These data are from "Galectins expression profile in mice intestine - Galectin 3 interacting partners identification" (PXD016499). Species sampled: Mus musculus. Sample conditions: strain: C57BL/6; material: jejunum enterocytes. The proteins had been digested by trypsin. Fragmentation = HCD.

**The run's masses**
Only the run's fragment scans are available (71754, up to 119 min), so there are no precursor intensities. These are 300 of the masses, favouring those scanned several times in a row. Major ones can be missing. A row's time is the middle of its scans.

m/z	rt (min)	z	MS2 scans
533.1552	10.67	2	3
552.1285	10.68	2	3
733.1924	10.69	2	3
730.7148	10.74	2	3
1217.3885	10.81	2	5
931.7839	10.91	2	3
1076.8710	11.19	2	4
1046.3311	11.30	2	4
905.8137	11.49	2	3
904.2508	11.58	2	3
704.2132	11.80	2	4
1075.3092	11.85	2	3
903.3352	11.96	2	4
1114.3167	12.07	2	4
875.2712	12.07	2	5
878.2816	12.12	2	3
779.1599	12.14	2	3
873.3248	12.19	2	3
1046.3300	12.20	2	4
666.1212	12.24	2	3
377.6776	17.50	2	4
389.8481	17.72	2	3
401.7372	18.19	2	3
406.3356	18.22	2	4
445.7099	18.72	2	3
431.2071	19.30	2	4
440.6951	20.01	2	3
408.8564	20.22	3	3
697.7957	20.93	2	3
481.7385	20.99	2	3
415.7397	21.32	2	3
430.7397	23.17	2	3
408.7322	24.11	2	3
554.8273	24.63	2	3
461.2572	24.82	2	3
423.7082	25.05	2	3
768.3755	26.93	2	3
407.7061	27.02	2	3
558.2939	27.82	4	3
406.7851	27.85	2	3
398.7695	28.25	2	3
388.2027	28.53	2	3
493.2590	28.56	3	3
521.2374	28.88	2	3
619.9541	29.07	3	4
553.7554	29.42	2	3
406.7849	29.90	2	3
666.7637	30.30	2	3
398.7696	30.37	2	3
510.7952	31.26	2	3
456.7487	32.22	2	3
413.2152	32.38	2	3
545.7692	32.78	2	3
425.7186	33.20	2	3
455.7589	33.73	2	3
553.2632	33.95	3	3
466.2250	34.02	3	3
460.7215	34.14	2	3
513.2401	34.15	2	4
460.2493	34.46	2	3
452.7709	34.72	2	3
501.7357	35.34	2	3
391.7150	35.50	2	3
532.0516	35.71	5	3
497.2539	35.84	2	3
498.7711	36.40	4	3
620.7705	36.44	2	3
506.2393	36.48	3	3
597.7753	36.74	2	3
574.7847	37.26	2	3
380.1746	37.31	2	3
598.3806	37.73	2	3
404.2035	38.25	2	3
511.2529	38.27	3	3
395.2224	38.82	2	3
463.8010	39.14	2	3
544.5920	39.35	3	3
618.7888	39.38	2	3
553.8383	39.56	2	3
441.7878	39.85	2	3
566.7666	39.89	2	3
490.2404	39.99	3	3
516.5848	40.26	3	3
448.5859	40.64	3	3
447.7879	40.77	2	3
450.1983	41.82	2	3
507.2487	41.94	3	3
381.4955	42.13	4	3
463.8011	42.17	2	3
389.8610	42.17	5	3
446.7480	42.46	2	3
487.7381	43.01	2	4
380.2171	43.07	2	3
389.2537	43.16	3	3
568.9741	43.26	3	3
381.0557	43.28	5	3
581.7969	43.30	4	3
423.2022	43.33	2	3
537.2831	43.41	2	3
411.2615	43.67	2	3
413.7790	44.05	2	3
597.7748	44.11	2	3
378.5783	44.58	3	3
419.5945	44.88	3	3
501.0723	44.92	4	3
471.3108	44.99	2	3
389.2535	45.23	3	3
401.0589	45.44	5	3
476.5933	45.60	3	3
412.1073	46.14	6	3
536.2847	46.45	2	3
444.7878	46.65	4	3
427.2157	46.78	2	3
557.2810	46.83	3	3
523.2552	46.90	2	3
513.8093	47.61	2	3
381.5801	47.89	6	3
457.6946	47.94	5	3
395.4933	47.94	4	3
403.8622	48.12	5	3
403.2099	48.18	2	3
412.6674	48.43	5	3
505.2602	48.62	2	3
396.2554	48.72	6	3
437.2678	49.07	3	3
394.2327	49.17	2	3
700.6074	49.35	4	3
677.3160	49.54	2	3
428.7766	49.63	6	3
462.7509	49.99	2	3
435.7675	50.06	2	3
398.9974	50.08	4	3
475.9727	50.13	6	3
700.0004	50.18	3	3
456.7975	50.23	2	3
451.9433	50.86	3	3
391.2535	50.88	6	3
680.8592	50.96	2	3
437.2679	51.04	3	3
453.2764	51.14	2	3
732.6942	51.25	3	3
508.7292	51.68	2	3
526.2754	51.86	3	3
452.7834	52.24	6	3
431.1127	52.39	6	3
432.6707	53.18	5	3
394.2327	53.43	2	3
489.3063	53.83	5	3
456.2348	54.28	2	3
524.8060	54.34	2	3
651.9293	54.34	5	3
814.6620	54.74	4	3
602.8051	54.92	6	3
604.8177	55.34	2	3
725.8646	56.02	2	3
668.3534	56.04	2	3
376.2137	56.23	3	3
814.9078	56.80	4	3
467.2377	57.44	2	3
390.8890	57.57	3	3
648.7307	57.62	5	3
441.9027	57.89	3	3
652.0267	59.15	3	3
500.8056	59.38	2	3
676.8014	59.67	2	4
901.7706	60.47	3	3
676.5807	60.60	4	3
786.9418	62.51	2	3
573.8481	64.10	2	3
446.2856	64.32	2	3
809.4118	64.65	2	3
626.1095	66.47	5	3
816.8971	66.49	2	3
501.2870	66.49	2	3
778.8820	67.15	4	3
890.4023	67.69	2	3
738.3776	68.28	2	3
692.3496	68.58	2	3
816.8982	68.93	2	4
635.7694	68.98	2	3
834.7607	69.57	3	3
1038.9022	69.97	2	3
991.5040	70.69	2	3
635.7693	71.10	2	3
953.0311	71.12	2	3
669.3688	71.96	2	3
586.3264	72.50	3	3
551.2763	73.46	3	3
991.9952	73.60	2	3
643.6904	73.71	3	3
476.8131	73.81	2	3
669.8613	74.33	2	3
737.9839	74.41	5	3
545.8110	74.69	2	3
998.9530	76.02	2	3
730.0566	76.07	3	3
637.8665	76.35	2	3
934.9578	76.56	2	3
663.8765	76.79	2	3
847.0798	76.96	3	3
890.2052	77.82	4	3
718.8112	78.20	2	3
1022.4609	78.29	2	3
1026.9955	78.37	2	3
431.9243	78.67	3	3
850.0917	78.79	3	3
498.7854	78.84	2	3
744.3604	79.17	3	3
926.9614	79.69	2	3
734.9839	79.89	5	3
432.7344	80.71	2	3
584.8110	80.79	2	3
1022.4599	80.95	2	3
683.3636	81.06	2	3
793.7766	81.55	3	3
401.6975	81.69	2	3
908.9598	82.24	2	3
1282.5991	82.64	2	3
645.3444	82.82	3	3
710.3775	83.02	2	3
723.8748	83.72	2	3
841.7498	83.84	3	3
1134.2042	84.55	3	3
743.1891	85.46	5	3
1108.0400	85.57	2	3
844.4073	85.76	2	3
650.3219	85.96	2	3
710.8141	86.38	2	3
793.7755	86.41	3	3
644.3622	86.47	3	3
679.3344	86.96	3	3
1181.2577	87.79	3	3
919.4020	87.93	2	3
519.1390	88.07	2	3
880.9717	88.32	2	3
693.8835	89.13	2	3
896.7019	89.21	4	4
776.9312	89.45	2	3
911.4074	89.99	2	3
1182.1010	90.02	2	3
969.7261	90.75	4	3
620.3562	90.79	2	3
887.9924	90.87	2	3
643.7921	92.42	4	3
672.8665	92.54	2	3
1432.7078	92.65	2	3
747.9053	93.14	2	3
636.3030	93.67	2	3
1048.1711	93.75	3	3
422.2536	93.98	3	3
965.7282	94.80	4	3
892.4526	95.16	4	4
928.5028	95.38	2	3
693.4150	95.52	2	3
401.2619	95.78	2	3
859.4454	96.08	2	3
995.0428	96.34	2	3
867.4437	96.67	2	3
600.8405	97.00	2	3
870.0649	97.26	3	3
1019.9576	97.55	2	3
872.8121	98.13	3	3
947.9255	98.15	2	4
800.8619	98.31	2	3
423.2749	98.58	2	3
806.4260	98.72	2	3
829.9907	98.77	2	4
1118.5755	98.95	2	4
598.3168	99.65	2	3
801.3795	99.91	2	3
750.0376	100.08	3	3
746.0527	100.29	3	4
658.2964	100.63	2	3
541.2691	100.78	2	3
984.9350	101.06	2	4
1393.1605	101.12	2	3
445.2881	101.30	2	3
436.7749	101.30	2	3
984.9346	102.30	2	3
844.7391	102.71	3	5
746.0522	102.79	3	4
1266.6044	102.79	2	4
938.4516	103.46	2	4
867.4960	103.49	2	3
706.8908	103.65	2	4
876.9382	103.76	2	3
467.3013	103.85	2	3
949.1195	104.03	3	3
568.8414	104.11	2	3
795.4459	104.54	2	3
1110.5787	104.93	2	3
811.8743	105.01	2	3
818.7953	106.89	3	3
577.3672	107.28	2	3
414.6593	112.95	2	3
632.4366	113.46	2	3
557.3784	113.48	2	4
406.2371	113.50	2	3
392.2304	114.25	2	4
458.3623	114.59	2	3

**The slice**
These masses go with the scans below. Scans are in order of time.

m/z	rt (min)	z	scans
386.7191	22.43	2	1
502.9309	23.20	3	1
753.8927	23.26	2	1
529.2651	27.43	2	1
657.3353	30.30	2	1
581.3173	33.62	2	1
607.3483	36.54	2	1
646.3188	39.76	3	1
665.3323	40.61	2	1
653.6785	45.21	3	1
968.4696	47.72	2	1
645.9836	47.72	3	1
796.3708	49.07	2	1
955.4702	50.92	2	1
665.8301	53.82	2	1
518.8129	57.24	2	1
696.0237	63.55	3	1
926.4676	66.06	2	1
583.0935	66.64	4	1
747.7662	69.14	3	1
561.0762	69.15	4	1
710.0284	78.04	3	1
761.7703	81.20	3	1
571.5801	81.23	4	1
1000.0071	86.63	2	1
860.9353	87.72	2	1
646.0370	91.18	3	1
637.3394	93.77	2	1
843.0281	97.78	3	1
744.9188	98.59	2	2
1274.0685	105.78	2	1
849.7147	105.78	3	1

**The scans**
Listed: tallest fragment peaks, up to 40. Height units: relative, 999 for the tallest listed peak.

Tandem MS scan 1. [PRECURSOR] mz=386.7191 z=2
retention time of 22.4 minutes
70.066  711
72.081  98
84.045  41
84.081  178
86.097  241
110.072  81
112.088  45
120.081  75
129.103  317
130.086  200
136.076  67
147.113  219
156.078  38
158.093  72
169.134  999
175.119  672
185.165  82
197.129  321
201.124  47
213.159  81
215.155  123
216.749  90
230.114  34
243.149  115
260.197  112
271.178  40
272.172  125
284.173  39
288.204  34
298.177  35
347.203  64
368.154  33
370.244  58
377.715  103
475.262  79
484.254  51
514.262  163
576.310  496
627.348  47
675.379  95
Potential peptides:
1. PVTQATR (prob. 98%)
Ions assigned: 70.066 (imm. P), 72.081 (imm. V), 84.045 (imm. Q-NH3), 112.088 (imm. R-NH3), 158.093 (y1-NH3), 169.134 (a2), 175.119 (y1), 197.129 (b2), 201.124 (int VT), 230.114 (int TQ), 298.177 (b3), 347.203 (y3), 377.715 (precursor-H2O 2+), 475.262 (y4), 576.310 (y5), 675.379 (y6)

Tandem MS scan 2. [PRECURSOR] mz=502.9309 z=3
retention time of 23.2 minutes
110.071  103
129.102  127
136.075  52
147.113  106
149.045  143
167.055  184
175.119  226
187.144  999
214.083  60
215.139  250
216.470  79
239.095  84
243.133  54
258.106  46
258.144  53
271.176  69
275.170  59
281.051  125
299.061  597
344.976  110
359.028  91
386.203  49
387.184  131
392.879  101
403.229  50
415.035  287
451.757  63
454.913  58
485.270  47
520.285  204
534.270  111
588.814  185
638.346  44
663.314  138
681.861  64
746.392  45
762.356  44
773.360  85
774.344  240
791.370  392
Potential peptides:
1. GSSVHHLSEELRR (prob. 99%)
Ions assigned: 110.071 (imm. H), 175.119 (y1), 214.083 (b3-H2O), 386.203 (y6-H2O 2+), 451.757 (y7 2+), 454.913 (y11 3+), 520.285 (y8 2+), 588.814 (y9 2+), 638.346 (y10 2+), 681.861 (y11 2+)

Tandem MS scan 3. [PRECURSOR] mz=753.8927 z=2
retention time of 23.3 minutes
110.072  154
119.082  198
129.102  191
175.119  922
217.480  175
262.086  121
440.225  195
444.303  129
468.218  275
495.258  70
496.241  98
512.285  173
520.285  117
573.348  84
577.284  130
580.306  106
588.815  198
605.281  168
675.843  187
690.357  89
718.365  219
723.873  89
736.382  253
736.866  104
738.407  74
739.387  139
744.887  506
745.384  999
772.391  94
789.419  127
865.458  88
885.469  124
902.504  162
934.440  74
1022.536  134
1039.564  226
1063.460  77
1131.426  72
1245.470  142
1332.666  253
The same neutral mass as scan 2, at another charge and at about the same time. Shared peaks include that scan's y1, y8 2+ and y9 2+.
Potential peptides:
1. GSSVHHLSEELRR (prob. 99%)
Ions assigned: 110.072 (imm. H), 175.119 (y1), 440.225 (a5), 444.303 (y3), 468.218 (b5), 520.285 (y8 2+), 573.348 (y4), 577.284 (a6), 580.306 (y9-NH3 2+), 588.815 (y9 2+), 605.281 (b6), 718.365 (b7), 744.887 (precursor-H2O 2+), 745.384 (precursor-NH3 2+), 772.391 (y6-NH3), 789.419 (y6), 885.469 (y7-NH3), 902.504 (y7), 934.440 (b9), 1022.536 (y8-NH3), 1039.564 (y8), 1332.666 (b12)

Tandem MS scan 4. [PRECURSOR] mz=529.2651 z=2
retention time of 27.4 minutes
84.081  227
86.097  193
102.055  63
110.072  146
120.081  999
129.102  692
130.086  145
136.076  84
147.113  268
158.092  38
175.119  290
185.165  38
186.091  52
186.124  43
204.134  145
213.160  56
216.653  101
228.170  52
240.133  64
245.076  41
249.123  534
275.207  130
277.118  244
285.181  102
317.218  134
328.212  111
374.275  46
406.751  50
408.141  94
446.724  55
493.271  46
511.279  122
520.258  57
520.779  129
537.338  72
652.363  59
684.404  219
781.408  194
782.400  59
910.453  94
Potential peptides:
1. FEEDYVKK (prob. 99%)
Ions assigned: 84.081 (imm. K-NH3), 102.055 (imm. E), 120.081 (imm. F), 129.102 (y1-H2O), 130.086 (y1-NH3), 136.076 (imm. Y), 147.113 (y1), 228.170 (int VK), 245.076 (int ED), 249.123 (a2), 275.207 (y2), 277.118 (b2), 374.275 (y3), 408.141 (int EDY), 446.724 (y7-H2O 2+), 520.258 (precursor-H2O 2+), 537.338 (y4), 652.363 (y5), 781.408 (y6), 910.453 (y7)

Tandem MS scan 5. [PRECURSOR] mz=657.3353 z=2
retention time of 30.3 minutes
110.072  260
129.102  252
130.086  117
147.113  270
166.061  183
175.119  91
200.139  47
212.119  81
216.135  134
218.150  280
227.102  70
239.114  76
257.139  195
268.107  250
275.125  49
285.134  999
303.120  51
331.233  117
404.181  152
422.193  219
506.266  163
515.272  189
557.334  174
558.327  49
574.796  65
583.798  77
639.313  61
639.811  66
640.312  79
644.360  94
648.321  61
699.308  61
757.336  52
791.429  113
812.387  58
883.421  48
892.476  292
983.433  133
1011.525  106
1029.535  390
Potential peptides:
1. FHHTFSPEIAK (prob. 99%)
Ions assigned: 110.072 (imm. H), 129.102 (y1-H2O), 130.086 (y1-NH3), 147.113 (y1), 200.139 (y2-H2O), 218.150 (y2), 227.102 (int PE), 239.114 (int HT), 257.139 (a2), 275.125 (int HH), 285.134 (b2), 331.233 (y3), 404.181 (b3-H2O), 422.193 (b3), 506.266 (y9-H2O 2+), 515.272 (y9 2+), 557.334 (y5), 574.796 (y10-H2O 2+), 583.798 (y10 2+), 644.360 (y6), 757.336 (b6), 791.429 (y7), 892.476 (y8), 983.433 (b8), 1011.525 (y9-H2O), 1029.535 (y9)

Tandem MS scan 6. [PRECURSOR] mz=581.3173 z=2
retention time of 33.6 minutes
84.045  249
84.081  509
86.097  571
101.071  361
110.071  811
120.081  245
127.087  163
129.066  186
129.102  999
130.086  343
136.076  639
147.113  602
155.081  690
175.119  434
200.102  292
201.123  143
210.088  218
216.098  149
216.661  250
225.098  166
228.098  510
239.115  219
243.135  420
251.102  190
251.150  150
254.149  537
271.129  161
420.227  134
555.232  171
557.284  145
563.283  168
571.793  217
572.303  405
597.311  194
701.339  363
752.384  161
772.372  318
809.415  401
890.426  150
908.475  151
Potential peptides:
1. (+26)-AGVVGPELHEK (prob. 65%)
2. anything else (prob. 35%)
Ions assigned: 84.045 (imm. E-H2O), 84.081 (imm. K-NH3), 86.097 (imm. L/I), 110.071 (imm. H), 127.087 (a2), 129.102 (y1-H2O), 130.086 (y1-NH3), 147.113 (y1), 155.081 (b2), 254.149 (b3), 572.303 (precursor-H2O 2+), 752.384 (y6), 809.415 (y7), 908.475 (y8)

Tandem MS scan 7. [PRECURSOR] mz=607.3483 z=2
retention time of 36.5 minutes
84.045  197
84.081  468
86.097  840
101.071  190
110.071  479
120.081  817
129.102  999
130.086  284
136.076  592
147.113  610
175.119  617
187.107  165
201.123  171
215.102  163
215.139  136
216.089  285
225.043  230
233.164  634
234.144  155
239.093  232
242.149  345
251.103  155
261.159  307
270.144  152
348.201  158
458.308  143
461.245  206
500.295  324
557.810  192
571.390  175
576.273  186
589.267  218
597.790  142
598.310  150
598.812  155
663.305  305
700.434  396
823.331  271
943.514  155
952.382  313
Potential peptides:
1. VDNGKELIAVR (prob. 99%)
Ions assigned: 84.045 (imm. E-H2O), 84.081 (imm. K-NH3), 86.097 (imm. L/I), 175.119 (y1), 187.107 (a2), 215.102 (b2), 458.308 (y4), 500.295 (y9 2+), 557.810 (y10 2+), 571.390 (y5), 700.434 (y6)

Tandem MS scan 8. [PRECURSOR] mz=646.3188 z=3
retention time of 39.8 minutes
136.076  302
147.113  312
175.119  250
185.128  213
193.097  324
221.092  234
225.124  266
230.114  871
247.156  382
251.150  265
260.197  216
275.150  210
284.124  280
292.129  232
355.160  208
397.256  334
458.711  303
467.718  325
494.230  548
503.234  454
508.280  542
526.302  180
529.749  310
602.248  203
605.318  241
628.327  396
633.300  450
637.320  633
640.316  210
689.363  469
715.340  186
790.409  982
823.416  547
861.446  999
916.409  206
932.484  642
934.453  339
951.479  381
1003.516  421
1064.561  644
Potential peptides: unidentified

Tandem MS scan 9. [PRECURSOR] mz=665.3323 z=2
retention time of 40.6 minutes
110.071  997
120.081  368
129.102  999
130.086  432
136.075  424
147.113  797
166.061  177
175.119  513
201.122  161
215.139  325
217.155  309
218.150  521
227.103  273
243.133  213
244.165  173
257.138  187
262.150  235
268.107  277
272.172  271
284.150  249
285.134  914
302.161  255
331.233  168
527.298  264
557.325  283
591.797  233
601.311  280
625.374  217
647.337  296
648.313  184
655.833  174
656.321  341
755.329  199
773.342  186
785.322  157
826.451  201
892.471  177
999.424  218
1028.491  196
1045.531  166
Compared with scan 5, this peptide measures about 15.99 Da heavier. Shared peaks include scan 5's b2, y1, y2, y3, y5 and y8. Moved by the same mass, divided by the ion's charge: that scan's b6 to 773.342, b8 to 999.424, y9 to 1045.531, y10 2+ to 591.797.
Potential peptides:
1. FHH(ox)TFSPEIAK (prob. 90%)
Ions assigned: 110.071 (imm. H), 120.081 (imm. F), 129.102 (y1-H2O), 130.086 (y1-NH3), 147.113 (y1), 201.122 (y2-NH3), 215.139 (int EI-CO), 218.150 (y2), 227.103 (int PE), 243.133 (int EI), 257.138 (a2), 285.134 (b2), 331.233 (y3), 557.325 (y5), 591.797 (y10 2+), 656.321 (precursor-H2O 2+), 755.329 (b6-H2O), 773.342 (b6), 892.471 (y8), 999.424 (b8), 1028.491 (y9-NH3), 1045.531 (y9)

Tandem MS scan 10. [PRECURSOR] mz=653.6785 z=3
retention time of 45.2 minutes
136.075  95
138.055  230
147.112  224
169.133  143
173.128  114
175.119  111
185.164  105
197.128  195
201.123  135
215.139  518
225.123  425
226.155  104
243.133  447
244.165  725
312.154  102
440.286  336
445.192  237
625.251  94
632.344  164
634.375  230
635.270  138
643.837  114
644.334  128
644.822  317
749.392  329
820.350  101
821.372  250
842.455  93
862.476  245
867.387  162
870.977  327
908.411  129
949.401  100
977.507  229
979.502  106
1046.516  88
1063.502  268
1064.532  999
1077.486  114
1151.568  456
Potential peptides:
1. AM(ox)GDTEIKDGERLPLAVK (prob. 60%)
2. anything else (prob. 40%)
Ions assigned: 147.112 (y1), 632.344 (precursor-CH4SO 3+), 842.455 (y15 2+), 862.476 (y16-NH3 2+), 870.977 (y16 2+)

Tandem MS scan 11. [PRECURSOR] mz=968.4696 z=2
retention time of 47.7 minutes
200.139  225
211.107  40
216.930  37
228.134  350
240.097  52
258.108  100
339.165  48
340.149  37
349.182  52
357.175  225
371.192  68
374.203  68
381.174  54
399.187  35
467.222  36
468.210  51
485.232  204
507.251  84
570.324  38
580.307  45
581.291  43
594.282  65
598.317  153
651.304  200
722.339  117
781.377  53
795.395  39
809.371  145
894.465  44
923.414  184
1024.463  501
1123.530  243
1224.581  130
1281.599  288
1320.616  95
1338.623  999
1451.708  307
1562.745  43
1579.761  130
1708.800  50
Potential peptides:
1. NLEQLGGTVTNSAGSGTSSR (prob. 99%)
Ions assigned: 200.139 (a2), 211.107 (b2-NH3), 228.134 (b2), 240.097 (int EQ-H2O), 258.108 (int EQ), 339.165 (b3-H2O), 340.149 (b3-NH3), 349.182 (y3), 357.175 (b3), 371.192 (int LEQ), 467.222 (b4-H2O), 468.210 (b4-NH3), 485.232 (b4), 507.251 (y5), 570.324 (a5), 580.307 (b5-H2O), 581.291 (b5-NH3), 594.282 (y6), 598.317 (b5), 651.304 (y7), 722.339 (y8), 781.377 (y17-H2O 2+), 795.395 (b8-H2O), 809.371 (y9), 894.465 (b9-H2O), 923.414 (y10), 1024.463 (y11), 1123.530 (y12), 1224.581 (y13), 1281.599 (y14), 1320.616 (y15-H2O), 1338.623 (y15), 1451.708 (y16), 1562.745 (y17-NH3), 1579.761 (y17), 1708.800 (y18)

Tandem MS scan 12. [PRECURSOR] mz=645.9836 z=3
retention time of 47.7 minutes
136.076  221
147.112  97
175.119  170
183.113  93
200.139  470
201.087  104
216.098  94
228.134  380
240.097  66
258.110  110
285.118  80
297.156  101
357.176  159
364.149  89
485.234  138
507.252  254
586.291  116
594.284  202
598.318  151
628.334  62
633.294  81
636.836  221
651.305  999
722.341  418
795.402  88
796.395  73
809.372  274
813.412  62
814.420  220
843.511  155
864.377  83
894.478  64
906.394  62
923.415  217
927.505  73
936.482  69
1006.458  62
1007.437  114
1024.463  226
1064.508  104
Same neutral mass as scan 11, at another charge and at about the same time. Recurring here: scan 11's b5, y5, y6, y7, y8, y9, y10 and y11.
Potential peptides:
1. NLEQLGGTVTNSAGSGTSSR (prob. 99%)
Ions assigned: 175.119 (y1), 200.139 (a2), 216.098 (int TN), 228.134 (b2), 240.097 (int EQ-H2O), 258.110 (int EQ), 357.176 (b3), 485.234 (b4), 507.252 (y5), 594.284 (y6), 598.318 (b5), 633.294 (y7-H2O), 651.305 (y7), 722.341 (y8), 795.402 (b8-H2O), 809.372 (y9), 813.412 (b8), 906.394 (y10-NH3), 923.415 (y10), 1006.458 (y11-H2O), 1007.437 (y11-NH3), 1024.463 (y11)

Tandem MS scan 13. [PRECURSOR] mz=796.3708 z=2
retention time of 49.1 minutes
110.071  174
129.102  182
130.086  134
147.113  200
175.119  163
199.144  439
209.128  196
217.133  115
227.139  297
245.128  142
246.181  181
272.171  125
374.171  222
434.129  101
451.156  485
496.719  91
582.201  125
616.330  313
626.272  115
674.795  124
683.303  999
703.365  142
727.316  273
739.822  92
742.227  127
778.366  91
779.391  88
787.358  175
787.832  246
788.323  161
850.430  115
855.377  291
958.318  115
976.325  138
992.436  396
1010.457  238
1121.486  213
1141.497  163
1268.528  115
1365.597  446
Potential peptides:
1. (+26)-ISPFEHQTYC(cam)QR (prob. 60%)
2. anything else (prob. 40%)
Ions assigned: 110.071 (imm. H), 175.119 (y1), 199.144 (a2), 209.128 (b2-H2O), 217.133 (int PF-CO), 227.139 (b2), 245.128 (int PF), 374.171 (int PFE), 496.719 (y7 2+), 626.272 (y4), 674.795 (y10-NH3 2+), 683.303 (y10 2+), 727.316 (y5), 787.358 (precursor-H2O 2+), 855.377 (y6), 992.436 (y7), 1121.486 (y8), 1365.597 (y10)

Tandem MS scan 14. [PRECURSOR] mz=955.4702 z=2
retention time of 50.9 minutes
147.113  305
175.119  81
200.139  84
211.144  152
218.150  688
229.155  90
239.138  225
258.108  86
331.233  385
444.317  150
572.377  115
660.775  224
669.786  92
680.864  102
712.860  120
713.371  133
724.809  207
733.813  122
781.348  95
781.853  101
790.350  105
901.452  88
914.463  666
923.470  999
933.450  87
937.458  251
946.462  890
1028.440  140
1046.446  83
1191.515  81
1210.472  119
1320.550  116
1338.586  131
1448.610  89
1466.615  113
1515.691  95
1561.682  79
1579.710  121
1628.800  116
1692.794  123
Potential peptides:
1. (ac)-TLNDM(ox)RQEYEQLIAK (prob. 85%)
2. anything else (prob. 15%)
Ions assigned: 147.113 (y1), 200.139 (y2-H2O), 218.150 (y2), 229.155 (a2), 239.138 (b2-H2O), 258.108 (int QE), 331.233 (y3), 444.317 (y4), 572.377 (y5), 660.775 (b10-H2O 2+), 669.786 (b10 2+), 680.864 (y11-CH4SO 2+), 712.860 (y11 2+), 724.809 (b11-H2O 2+), 733.813 (b11 2+), 781.348 (b12-H2O 2+), 781.853 (b12-NH3 2+), 790.350 (b12 2+), 923.470 (precursor-CH4SO 2+), 946.462 (precursor-H2O 2+), 1028.440 (b8-H2O), 1046.446 (b8), 1191.515 (b9-H2O), 1320.550 (b10-H2O), 1448.610 (b11-H2O), 1466.615 (b11), 1561.682 (b12-H2O), 1579.710 (b12), 1692.794 (b13)

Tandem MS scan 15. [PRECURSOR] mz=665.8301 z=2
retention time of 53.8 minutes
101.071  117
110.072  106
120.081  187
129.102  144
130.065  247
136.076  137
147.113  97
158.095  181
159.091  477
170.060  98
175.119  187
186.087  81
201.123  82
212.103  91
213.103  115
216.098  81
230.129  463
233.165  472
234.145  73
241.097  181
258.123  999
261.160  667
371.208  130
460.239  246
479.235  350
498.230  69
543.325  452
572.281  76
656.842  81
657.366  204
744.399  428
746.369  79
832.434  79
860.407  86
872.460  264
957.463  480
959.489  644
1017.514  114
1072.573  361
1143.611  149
Potential peptides:
1. NAQGQFLYAYR (prob. 90%)
Ions assigned: 101.071 (imm. Q), 120.081 (imm. F), 136.076 (imm. Y), 175.119 (y1), 186.087 (b2), 572.281 (y4), 832.434 (y6), 1017.514 (y8)

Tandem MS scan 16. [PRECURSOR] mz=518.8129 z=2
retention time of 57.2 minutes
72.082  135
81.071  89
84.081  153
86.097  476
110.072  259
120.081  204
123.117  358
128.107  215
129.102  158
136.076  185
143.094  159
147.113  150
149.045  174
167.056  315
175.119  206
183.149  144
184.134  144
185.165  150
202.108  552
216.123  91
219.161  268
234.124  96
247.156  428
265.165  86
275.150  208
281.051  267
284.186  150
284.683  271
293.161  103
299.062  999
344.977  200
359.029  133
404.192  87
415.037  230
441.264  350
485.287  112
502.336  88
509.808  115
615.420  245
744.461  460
Potential peptides:
1. (ac)-LHELIITR (prob. 85%)
2. anything else (prob. 15%)
Ions assigned: 86.097 (imm. L/I), 110.072 (imm. H), 128.107 (a1), 175.119 (y1), 265.165 (a2), 275.150 (b2-H2O), 293.161 (b2), 404.192 (b3-H2O), 441.264 (y7 2+), 502.336 (y4), 509.808 (precursor-H2O 2+), 615.420 (y5), 744.461 (y6)

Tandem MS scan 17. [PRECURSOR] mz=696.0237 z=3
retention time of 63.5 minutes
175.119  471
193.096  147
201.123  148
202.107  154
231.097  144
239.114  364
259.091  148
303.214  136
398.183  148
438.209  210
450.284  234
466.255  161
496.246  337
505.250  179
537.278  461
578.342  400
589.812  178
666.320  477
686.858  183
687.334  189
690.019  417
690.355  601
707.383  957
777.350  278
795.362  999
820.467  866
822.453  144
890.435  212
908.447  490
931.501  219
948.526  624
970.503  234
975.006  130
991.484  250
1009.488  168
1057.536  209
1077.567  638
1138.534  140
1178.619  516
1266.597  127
Potential peptides:
1. HTQAVEELTEQLEQFKR (prob. 99%)
Ions assigned: 175.119 (y1), 231.097 (int TE), 239.114 (b2), 259.091 (int EE), 303.214 (y2), 398.183 (b7 2+), 438.209 (b4), 450.284 (y3), 466.255 (y7-NH3 2+), 496.246 (b9-H2O 2+), 505.250 (b9 2+), 537.278 (b5), 578.342 (y4), 589.812 (y9 2+), 666.320 (b6), 690.019 (precursor-H2O 3+), 690.355 (precursor-H2O 3+ 13C), 707.383 (y5), 777.350 (b7-H2O), 795.362 (b7), 820.467 (y6), 890.435 (b8-H2O), 908.447 (b8), 931.501 (y7-NH3), 948.526 (y7), 975.006 (y16 2+), 991.484 (b9-H2O), 1009.488 (b9), 1077.567 (y8), 1138.534 (b10), 1178.619 (y9), 1266.597 (b11)

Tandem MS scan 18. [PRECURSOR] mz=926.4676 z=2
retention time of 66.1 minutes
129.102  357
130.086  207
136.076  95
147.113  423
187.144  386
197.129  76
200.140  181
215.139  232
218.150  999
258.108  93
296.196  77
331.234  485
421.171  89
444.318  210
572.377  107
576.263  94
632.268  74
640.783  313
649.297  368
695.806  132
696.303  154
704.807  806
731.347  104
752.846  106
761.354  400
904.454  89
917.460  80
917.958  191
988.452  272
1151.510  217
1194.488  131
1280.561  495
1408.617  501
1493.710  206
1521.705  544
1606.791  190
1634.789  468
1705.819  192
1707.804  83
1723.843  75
Compared with scan 14, this peptide measures about 58.01 Da lighter. The peaks in common include scan 14's y1, y2, y3, y4 and y5. Moved by the same mass, divided by the ion's charge: scan 14's b8 to 988.452, b10 2+ to 640.783, b11 to 1408.617, b11 2+ to 704.807, b12 to 1521.705.
Potential peptides:
1. TLNDMRQEYEQLIAK (prob. 99%)
Ions assigned: 129.102 (y1-H2O), 130.086 (y1-NH3), 136.076 (imm. Y), 147.113 (y1), 187.144 (a2), 197.129 (b2-H2O), 200.140 (y2-H2O), 215.139 (b2), 218.150 (y2), 258.108 (int QE), 331.234 (y3), 421.171 (int QEY), 444.318 (y4), 572.377 (y5), 576.263 (b9 2+), 632.268 (b10-NH3 2+), 640.783 (b10 2+), 695.806 (b11-H2O 2+), 696.303 (b11-NH3 2+), 704.807 (b11 2+), 731.347 (b6), 752.846 (b12-NH3 2+), 761.354 (b12 2+), 917.460 (precursor-H2O 2+), 917.958 (precursor-NH3 2+), 988.452 (b8), 1151.510 (b9), 1280.561 (b10), 1408.617 (b11), 1493.710 (a12), 1521.705 (b12), 1606.791 (a13), 1634.789 (b13), 1705.819 (b14)

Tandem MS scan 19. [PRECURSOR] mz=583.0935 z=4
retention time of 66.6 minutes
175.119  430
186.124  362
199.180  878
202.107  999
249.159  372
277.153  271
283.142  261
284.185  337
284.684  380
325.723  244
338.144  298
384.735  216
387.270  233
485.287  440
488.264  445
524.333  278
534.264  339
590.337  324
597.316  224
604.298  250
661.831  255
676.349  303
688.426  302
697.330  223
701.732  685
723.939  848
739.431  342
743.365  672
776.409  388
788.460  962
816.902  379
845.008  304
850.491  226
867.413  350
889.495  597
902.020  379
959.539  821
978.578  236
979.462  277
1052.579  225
Potential peptides:
1. IIGKDNLEALQRPMLLHLVR (prob. 99%)
Ions assigned: 175.119 (y1), 186.124 (int GK), 199.180 (a2), 387.270 (y3), 524.333 (y4), 688.426 (y11 2+), 701.732 (y18 3+), 723.939 (y12 2+), 739.431 (y19 3+), 788.460 (y13 2+), 845.008 (y14 2+), 902.020 (y15 2+), 959.539 (y16 2+), 978.578 (y8)

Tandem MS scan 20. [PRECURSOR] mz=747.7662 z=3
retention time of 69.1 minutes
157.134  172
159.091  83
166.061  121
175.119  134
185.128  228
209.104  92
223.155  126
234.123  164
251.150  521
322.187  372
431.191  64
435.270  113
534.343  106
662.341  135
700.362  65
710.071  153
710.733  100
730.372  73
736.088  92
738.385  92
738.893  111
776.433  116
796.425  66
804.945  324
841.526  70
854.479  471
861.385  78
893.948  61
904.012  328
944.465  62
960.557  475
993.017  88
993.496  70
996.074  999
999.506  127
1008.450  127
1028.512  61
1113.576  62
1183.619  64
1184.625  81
Potential peptides:
1. LHALVVGPGLGRDDLLLNNVR (prob. 90%)
Ions assigned: 157.134 (int AL-CO), 175.119 (y1), 185.128 (int AL), 209.104 (int HA), 223.155 (a2), 251.150 (b2), 322.187 (b3), 435.270 (b4), 534.343 (b5), 710.071 (y20 3+), 776.433 (y14 2+), 796.425 (y15-NH3 2+), 804.945 (y15 2+), 841.526 (y7), 854.479 (y16 2+), 904.012 (y17 2+), 960.557 (y18 2+), 996.074 (y19 2+)

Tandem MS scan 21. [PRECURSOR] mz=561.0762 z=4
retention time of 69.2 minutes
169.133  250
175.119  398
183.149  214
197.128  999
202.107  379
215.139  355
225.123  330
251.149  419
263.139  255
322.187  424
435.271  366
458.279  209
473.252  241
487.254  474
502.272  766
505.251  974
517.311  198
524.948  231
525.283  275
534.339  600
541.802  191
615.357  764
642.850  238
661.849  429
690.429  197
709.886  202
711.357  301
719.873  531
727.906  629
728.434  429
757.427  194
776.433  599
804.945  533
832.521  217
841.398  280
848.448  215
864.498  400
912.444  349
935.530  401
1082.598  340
Same neutral mass as scan 20, at another charge and at about the same time. The peaks in common include that scan's b2, b3, b4, b5, y1, y14 2+ and y15 2+.
Potential peptides:
1. LHALVVGPGLGRDDLLLNNVR (prob. 99%)
Ions assigned: 175.119 (y1), 251.149 (b2), 322.187 (b3), 435.271 (b4), 502.272 (y4), 534.339 (b5), 615.357 (y5), 642.850 (y11 2+), 690.429 (b7), 727.906 (y13 2+), 728.434 (y6), 757.427 (b15 2+), 776.433 (y14 2+), 804.945 (y15 2+)

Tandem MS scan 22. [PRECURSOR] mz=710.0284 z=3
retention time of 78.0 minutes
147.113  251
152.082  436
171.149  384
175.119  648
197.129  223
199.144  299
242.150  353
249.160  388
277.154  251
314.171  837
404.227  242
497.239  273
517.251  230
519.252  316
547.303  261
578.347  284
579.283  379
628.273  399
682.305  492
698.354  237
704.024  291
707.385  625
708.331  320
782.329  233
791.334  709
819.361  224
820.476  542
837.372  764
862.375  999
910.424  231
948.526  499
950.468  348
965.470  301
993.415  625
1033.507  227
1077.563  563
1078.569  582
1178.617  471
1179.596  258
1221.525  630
Potential peptides:
1. (ac)-HTQAVEELTEQLEQFKR (prob. 30%)
2. anything else (prob. 70%)
Ions assigned: 152.082 (a1), 175.119 (y1), 242.150 (int QL), 404.227 (int QFK), 517.251 (b9-H2O 2+), 578.347 (y4), 579.283 (b5), 704.024 (precursor-H2O 3+), 707.385 (y5), 708.331 (b6), 819.361 (b7-H2O), 820.476 (y6), 837.372 (b7), 948.526 (y7), 950.468 (b8), 1033.507 (b9-H2O), 1077.563 (y8), 1078.569 (y8 13C), 1178.617 (y9)

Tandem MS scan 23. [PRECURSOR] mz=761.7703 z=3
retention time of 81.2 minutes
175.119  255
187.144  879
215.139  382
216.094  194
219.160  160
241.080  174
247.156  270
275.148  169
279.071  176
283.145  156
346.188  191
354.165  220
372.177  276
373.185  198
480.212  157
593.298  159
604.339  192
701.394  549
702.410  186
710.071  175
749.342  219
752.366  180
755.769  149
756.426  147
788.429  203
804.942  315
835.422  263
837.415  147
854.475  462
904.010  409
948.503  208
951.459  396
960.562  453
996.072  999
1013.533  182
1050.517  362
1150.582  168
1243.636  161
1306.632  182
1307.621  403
Potential peptides: not identified

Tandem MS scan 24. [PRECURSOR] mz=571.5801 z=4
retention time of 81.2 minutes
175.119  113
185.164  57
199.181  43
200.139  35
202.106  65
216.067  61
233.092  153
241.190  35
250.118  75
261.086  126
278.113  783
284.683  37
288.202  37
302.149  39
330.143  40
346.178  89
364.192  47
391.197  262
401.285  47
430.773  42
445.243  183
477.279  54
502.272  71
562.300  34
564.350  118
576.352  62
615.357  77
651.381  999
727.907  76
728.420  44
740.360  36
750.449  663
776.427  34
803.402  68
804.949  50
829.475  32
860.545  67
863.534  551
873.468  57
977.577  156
Potential peptides:
1. (ac)-LHALVVGPGLGRDDLLLNNVR (prob. 40%)
2. anything else (prob. 60%)
Ions assigned: 175.119 (y1), 364.192 (b3), 477.279 (b4), 502.272 (y4), 576.352 (b5), 615.357 (y5), 727.907 (y13 2+), 776.427 (y14 2+), 804.949 (y15 2+)

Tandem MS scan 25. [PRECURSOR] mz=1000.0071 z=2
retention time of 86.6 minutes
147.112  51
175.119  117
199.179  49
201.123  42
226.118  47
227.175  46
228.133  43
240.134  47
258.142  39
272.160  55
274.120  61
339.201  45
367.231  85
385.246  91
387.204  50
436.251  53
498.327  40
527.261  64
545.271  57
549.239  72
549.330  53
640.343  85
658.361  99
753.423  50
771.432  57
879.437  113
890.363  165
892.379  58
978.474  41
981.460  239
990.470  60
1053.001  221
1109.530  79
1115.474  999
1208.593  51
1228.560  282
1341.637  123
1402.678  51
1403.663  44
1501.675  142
Potential peptides:
1. LLSALC(cam)ILPQPEDMNER (prob. 99%)
Ions assigned: 175.119 (y1), 199.179 (a2), 201.123 (int LS), 226.118 (int PQ), 227.175 (b2), 272.160 (int LSA), 274.120 (int LC(cam)), 339.201 (int LPQ), 367.231 (b4-H2O), 385.246 (b4), 387.204 (int LC(cam)I), 436.251 (int LPQP), 498.327 (b5), 549.239 (y4), 640.343 (b6-H2O), 658.361 (b6), 753.423 (b7-H2O), 771.432 (b7), 890.363 (y7), 1115.474 (y9), 1228.560 (y10), 1341.637 (y11), 1501.675 (y12)

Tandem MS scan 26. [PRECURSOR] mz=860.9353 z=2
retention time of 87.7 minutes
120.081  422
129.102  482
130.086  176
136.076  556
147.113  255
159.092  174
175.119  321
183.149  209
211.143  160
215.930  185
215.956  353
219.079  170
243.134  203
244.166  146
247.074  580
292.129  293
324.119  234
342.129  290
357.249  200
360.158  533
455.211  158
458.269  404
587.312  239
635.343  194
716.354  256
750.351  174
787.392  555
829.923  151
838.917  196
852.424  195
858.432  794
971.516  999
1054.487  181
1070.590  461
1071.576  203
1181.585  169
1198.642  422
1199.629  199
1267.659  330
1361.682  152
Potential peptides:
1. DMLYQVLAAEEPSVR (prob. 99%)
Ions assigned: 136.076 (imm. Y), 175.119 (y1), 219.079 (a2), 247.074 (b2), 292.129 (int YQ), 360.158 (b3), 458.269 (y4), 587.312 (y5), 716.354 (y6), 750.351 (b6), 787.392 (y7), 852.424 (precursor-NH3 2+), 858.432 (y8), 971.516 (y9), 1070.590 (y10), 1198.642 (y11), 1361.682 (y12)

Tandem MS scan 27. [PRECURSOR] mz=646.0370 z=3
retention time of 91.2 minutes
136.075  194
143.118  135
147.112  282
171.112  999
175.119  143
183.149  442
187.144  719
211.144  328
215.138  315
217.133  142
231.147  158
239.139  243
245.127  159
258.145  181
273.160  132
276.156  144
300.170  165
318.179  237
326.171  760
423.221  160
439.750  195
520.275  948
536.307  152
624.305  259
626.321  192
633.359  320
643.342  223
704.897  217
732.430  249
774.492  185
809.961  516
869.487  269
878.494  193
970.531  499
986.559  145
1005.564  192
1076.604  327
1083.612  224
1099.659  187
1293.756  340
Potential peptides:
1. (ac)-KFPLDPLITHVLPFEK (prob. 90%)
Ions assigned: 143.118 (a1), 147.112 (y1), 171.112 (b1), 183.149 (int PL-CO), 187.144 (int IT-CO), 211.144 (int PL), 215.138 (int IT), 217.133 (int FP-CO), 245.127 (int FP), 258.145 (y2-H2O), 276.156 (y2), 300.170 (b2-H2O), 318.179 (b2), 326.171 (int PLD), 423.221 (y3), 520.275 (y4), 536.307 (int PLDPL), 626.321 (b5-NH3), 633.359 (y5), 643.342 (b5), 704.897 (y12 2+), 732.430 (y6), 809.961 (y14 2+), 869.487 (y7), 970.531 (y8), 1083.612 (y9), 1293.756 (y11)

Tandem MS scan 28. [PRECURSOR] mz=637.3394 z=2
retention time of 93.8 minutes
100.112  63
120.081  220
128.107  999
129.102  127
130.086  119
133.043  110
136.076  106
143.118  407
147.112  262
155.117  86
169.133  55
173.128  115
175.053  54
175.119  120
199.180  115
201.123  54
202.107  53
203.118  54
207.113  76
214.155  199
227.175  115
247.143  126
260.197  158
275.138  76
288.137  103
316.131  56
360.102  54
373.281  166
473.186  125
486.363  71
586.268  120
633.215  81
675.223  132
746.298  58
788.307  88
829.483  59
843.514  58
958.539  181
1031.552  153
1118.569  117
Potential peptides: unidentified

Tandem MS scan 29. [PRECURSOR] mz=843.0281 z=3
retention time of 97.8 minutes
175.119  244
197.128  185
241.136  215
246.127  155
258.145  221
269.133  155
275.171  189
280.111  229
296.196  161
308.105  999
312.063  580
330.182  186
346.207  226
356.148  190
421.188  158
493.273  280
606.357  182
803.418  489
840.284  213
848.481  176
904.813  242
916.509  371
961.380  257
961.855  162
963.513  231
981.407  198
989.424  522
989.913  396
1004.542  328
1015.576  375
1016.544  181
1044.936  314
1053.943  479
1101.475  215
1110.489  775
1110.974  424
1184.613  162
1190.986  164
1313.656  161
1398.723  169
Potential peptides:
1. FC(cam)LEGMEESGSEGLDELIFAQK plus a calcium ion in place of two protons (+37.947 Da), site not determined (prob. 40%)
2. anything else (prob. 60%)
Ions assigned: 258.145 (y2-NH3), 275.171 (y2), 280.111 (a2), 308.105 (b2), 346.207 (y3), 421.188 (b3), 493.273 (y4), 606.357 (y5), 848.481 (y7), 963.513 (y8), 989.424 (y18 2+), 1044.936 (y19-H2O 2+), 1053.943 (y19 2+), 1101.475 (y20-H2O 2+), 1110.489 (y20 2+)

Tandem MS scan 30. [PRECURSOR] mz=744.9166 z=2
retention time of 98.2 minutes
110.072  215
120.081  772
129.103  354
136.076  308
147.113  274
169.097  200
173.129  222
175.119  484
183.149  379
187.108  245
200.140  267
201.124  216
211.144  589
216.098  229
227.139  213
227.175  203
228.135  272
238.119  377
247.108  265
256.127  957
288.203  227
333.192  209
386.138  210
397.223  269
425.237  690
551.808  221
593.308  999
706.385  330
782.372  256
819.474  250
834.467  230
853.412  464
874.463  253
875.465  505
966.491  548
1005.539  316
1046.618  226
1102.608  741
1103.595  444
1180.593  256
Potential peptides:
1. VSSLPWLLPYWK (prob. 99%)
Ions assigned: 129.103 (y1-H2O), 136.076 (imm. Y), 147.113 (y1), 169.097 (b2-H2O), 187.108 (b2), 256.127 (b3-H2O), 333.192 (y2), 397.223 (int LPW), 551.808 (y8 2+), 593.308 (y4), 706.385 (y5), 819.474 (y6), 1102.608 (y8)

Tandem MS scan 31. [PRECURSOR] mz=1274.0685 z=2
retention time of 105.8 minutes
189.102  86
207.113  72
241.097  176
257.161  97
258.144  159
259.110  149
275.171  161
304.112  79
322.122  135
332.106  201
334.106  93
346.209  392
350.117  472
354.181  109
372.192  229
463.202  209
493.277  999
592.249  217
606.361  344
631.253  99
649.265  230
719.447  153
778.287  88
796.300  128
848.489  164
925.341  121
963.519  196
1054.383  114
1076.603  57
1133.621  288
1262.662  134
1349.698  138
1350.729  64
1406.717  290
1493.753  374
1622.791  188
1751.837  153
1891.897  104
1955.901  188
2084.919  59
Potential peptides:
1. (ac)-FC(cam)LEGM(ox)EESGSEGLDELIFAQK (prob. 90%)
Ions assigned: 257.161 (y2-H2O), 258.144 (y2-NH3), 275.171 (y2), 322.122 (a2), 332.106 (b2-H2O), 334.106 (int EGM(ox)), 346.209 (y3), 350.117 (b2), 463.202 (b3), 493.277 (y4), 592.249 (b4), 606.361 (y5), 631.253 (b5-H2O), 649.265 (b5), 719.447 (y6), 778.287 (b6-H2O), 796.300 (b6), 848.489 (y7), 925.341 (b7), 963.519 (y8), 1054.383 (b8), 1076.603 (y9), 1133.621 (y10), 1262.662 (y11), 1349.698 (y12), 1406.717 (y13), 1493.753 (y14), 1622.791 (y15), 1751.837 (y16), 1891.897 (y18-CH4SO), 1955.901 (y18), 2084.919 (y19)

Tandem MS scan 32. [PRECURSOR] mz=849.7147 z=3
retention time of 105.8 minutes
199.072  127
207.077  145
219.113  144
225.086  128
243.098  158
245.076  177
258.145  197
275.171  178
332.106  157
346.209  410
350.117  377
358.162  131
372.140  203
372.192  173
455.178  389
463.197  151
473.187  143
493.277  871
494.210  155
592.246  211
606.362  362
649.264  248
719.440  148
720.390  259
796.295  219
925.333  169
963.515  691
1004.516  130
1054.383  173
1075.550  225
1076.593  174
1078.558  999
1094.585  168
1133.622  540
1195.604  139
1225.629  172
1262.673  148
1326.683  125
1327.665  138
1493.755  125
The same neutral mass as scan 31, in a different charge state and at about the same time. Shared peaks include that scan's y4, y5, y6, y8, y9, y10, y11 and y14.
Potential peptides:
1. (ac)-FC(cam)LEGM(ox)EESGSEGLDELIFAQK (prob. 90%)
Ions assigned: 219.113 (int FA), 245.076 (int DE), 258.145 (y2-NH3), 275.171 (y2), 332.106 (b2-H2O), 346.209 (y3), 350.117 (b2), 358.162 (int LDE), 463.197 (b3), 493.277 (y4), 592.246 (b4), 606.362 (y5), 649.264 (b5), 719.440 (y6), 796.295 (b6), 925.333 (b7), 963.515 (y8), 1054.383 (b8), 1076.593 (y9), 1133.622 (y10), 1262.673 (y11), 1493.755 (y14)

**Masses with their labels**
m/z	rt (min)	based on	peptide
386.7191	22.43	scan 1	PVTQATR
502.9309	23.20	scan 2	GSSVHHLSEELRR
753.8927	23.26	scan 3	GSSVHHLSEELRR
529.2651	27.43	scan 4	FEEDYVKK
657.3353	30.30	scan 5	FHHTFSPEIAK
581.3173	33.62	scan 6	(+26)-AGVVGPELHEK (uncertain)
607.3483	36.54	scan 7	VDNGKELIAVR
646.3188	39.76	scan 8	unassigned
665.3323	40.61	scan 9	FHH(ox)TFSPEIAK
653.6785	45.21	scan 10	AM(ox)GDTEIKDGERLPLAVK (uncertain)
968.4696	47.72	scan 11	NLEQLGGTVTNSAGSGTSSR
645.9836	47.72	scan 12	NLEQLGGTVTNSAGSGTSSR
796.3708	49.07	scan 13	(+26)-ISPFEHQTYC(cam)QR (uncertain)
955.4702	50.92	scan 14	(ac)-TLNDM(ox)RQEYEQLIAK
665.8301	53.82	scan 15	NAQGQFLYAYR
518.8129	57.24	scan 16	(ac)-LHELIITR
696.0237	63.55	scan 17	HTQAVEELTEQLEQFKR
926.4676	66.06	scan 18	TLNDMRQEYEQLIAK
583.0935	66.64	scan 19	IIGKDNLEALQRPMLLHLVR
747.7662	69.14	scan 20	LHALVVGPGLGRDDLLLNNVR
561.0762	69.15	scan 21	LHALVVGPGLGRDDLLLNNVR
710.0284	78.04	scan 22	(ac)-HTQAVEELTEQLEQFKR (only a guess)
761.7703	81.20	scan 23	unassigned
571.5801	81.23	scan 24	(ac)-LHALVVGPGLGRDDLLLNNVR (only a guess)
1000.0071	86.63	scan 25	LLSALC(cam)ILPQPEDMNER
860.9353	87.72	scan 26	DMLYQVLAAEEPSVR
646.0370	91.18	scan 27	(ac)-KFPLDPLITHVLPFEK
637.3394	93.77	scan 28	unassigned
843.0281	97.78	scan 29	FC(cam)LEGMEESGSEGLDELIFAQK and a calcium ion in place of two protons (+37.947 Da), position not fixed by the fragments (only a guess)
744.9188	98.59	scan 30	VSSLPWLLPYWK
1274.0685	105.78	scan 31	(ac)-FC(cam)LEGM(ox)EESGSEGLDELIFAQK
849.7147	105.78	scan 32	(ac)-FC(cam)LEGM(ox)EESGSEGLDELIFAQK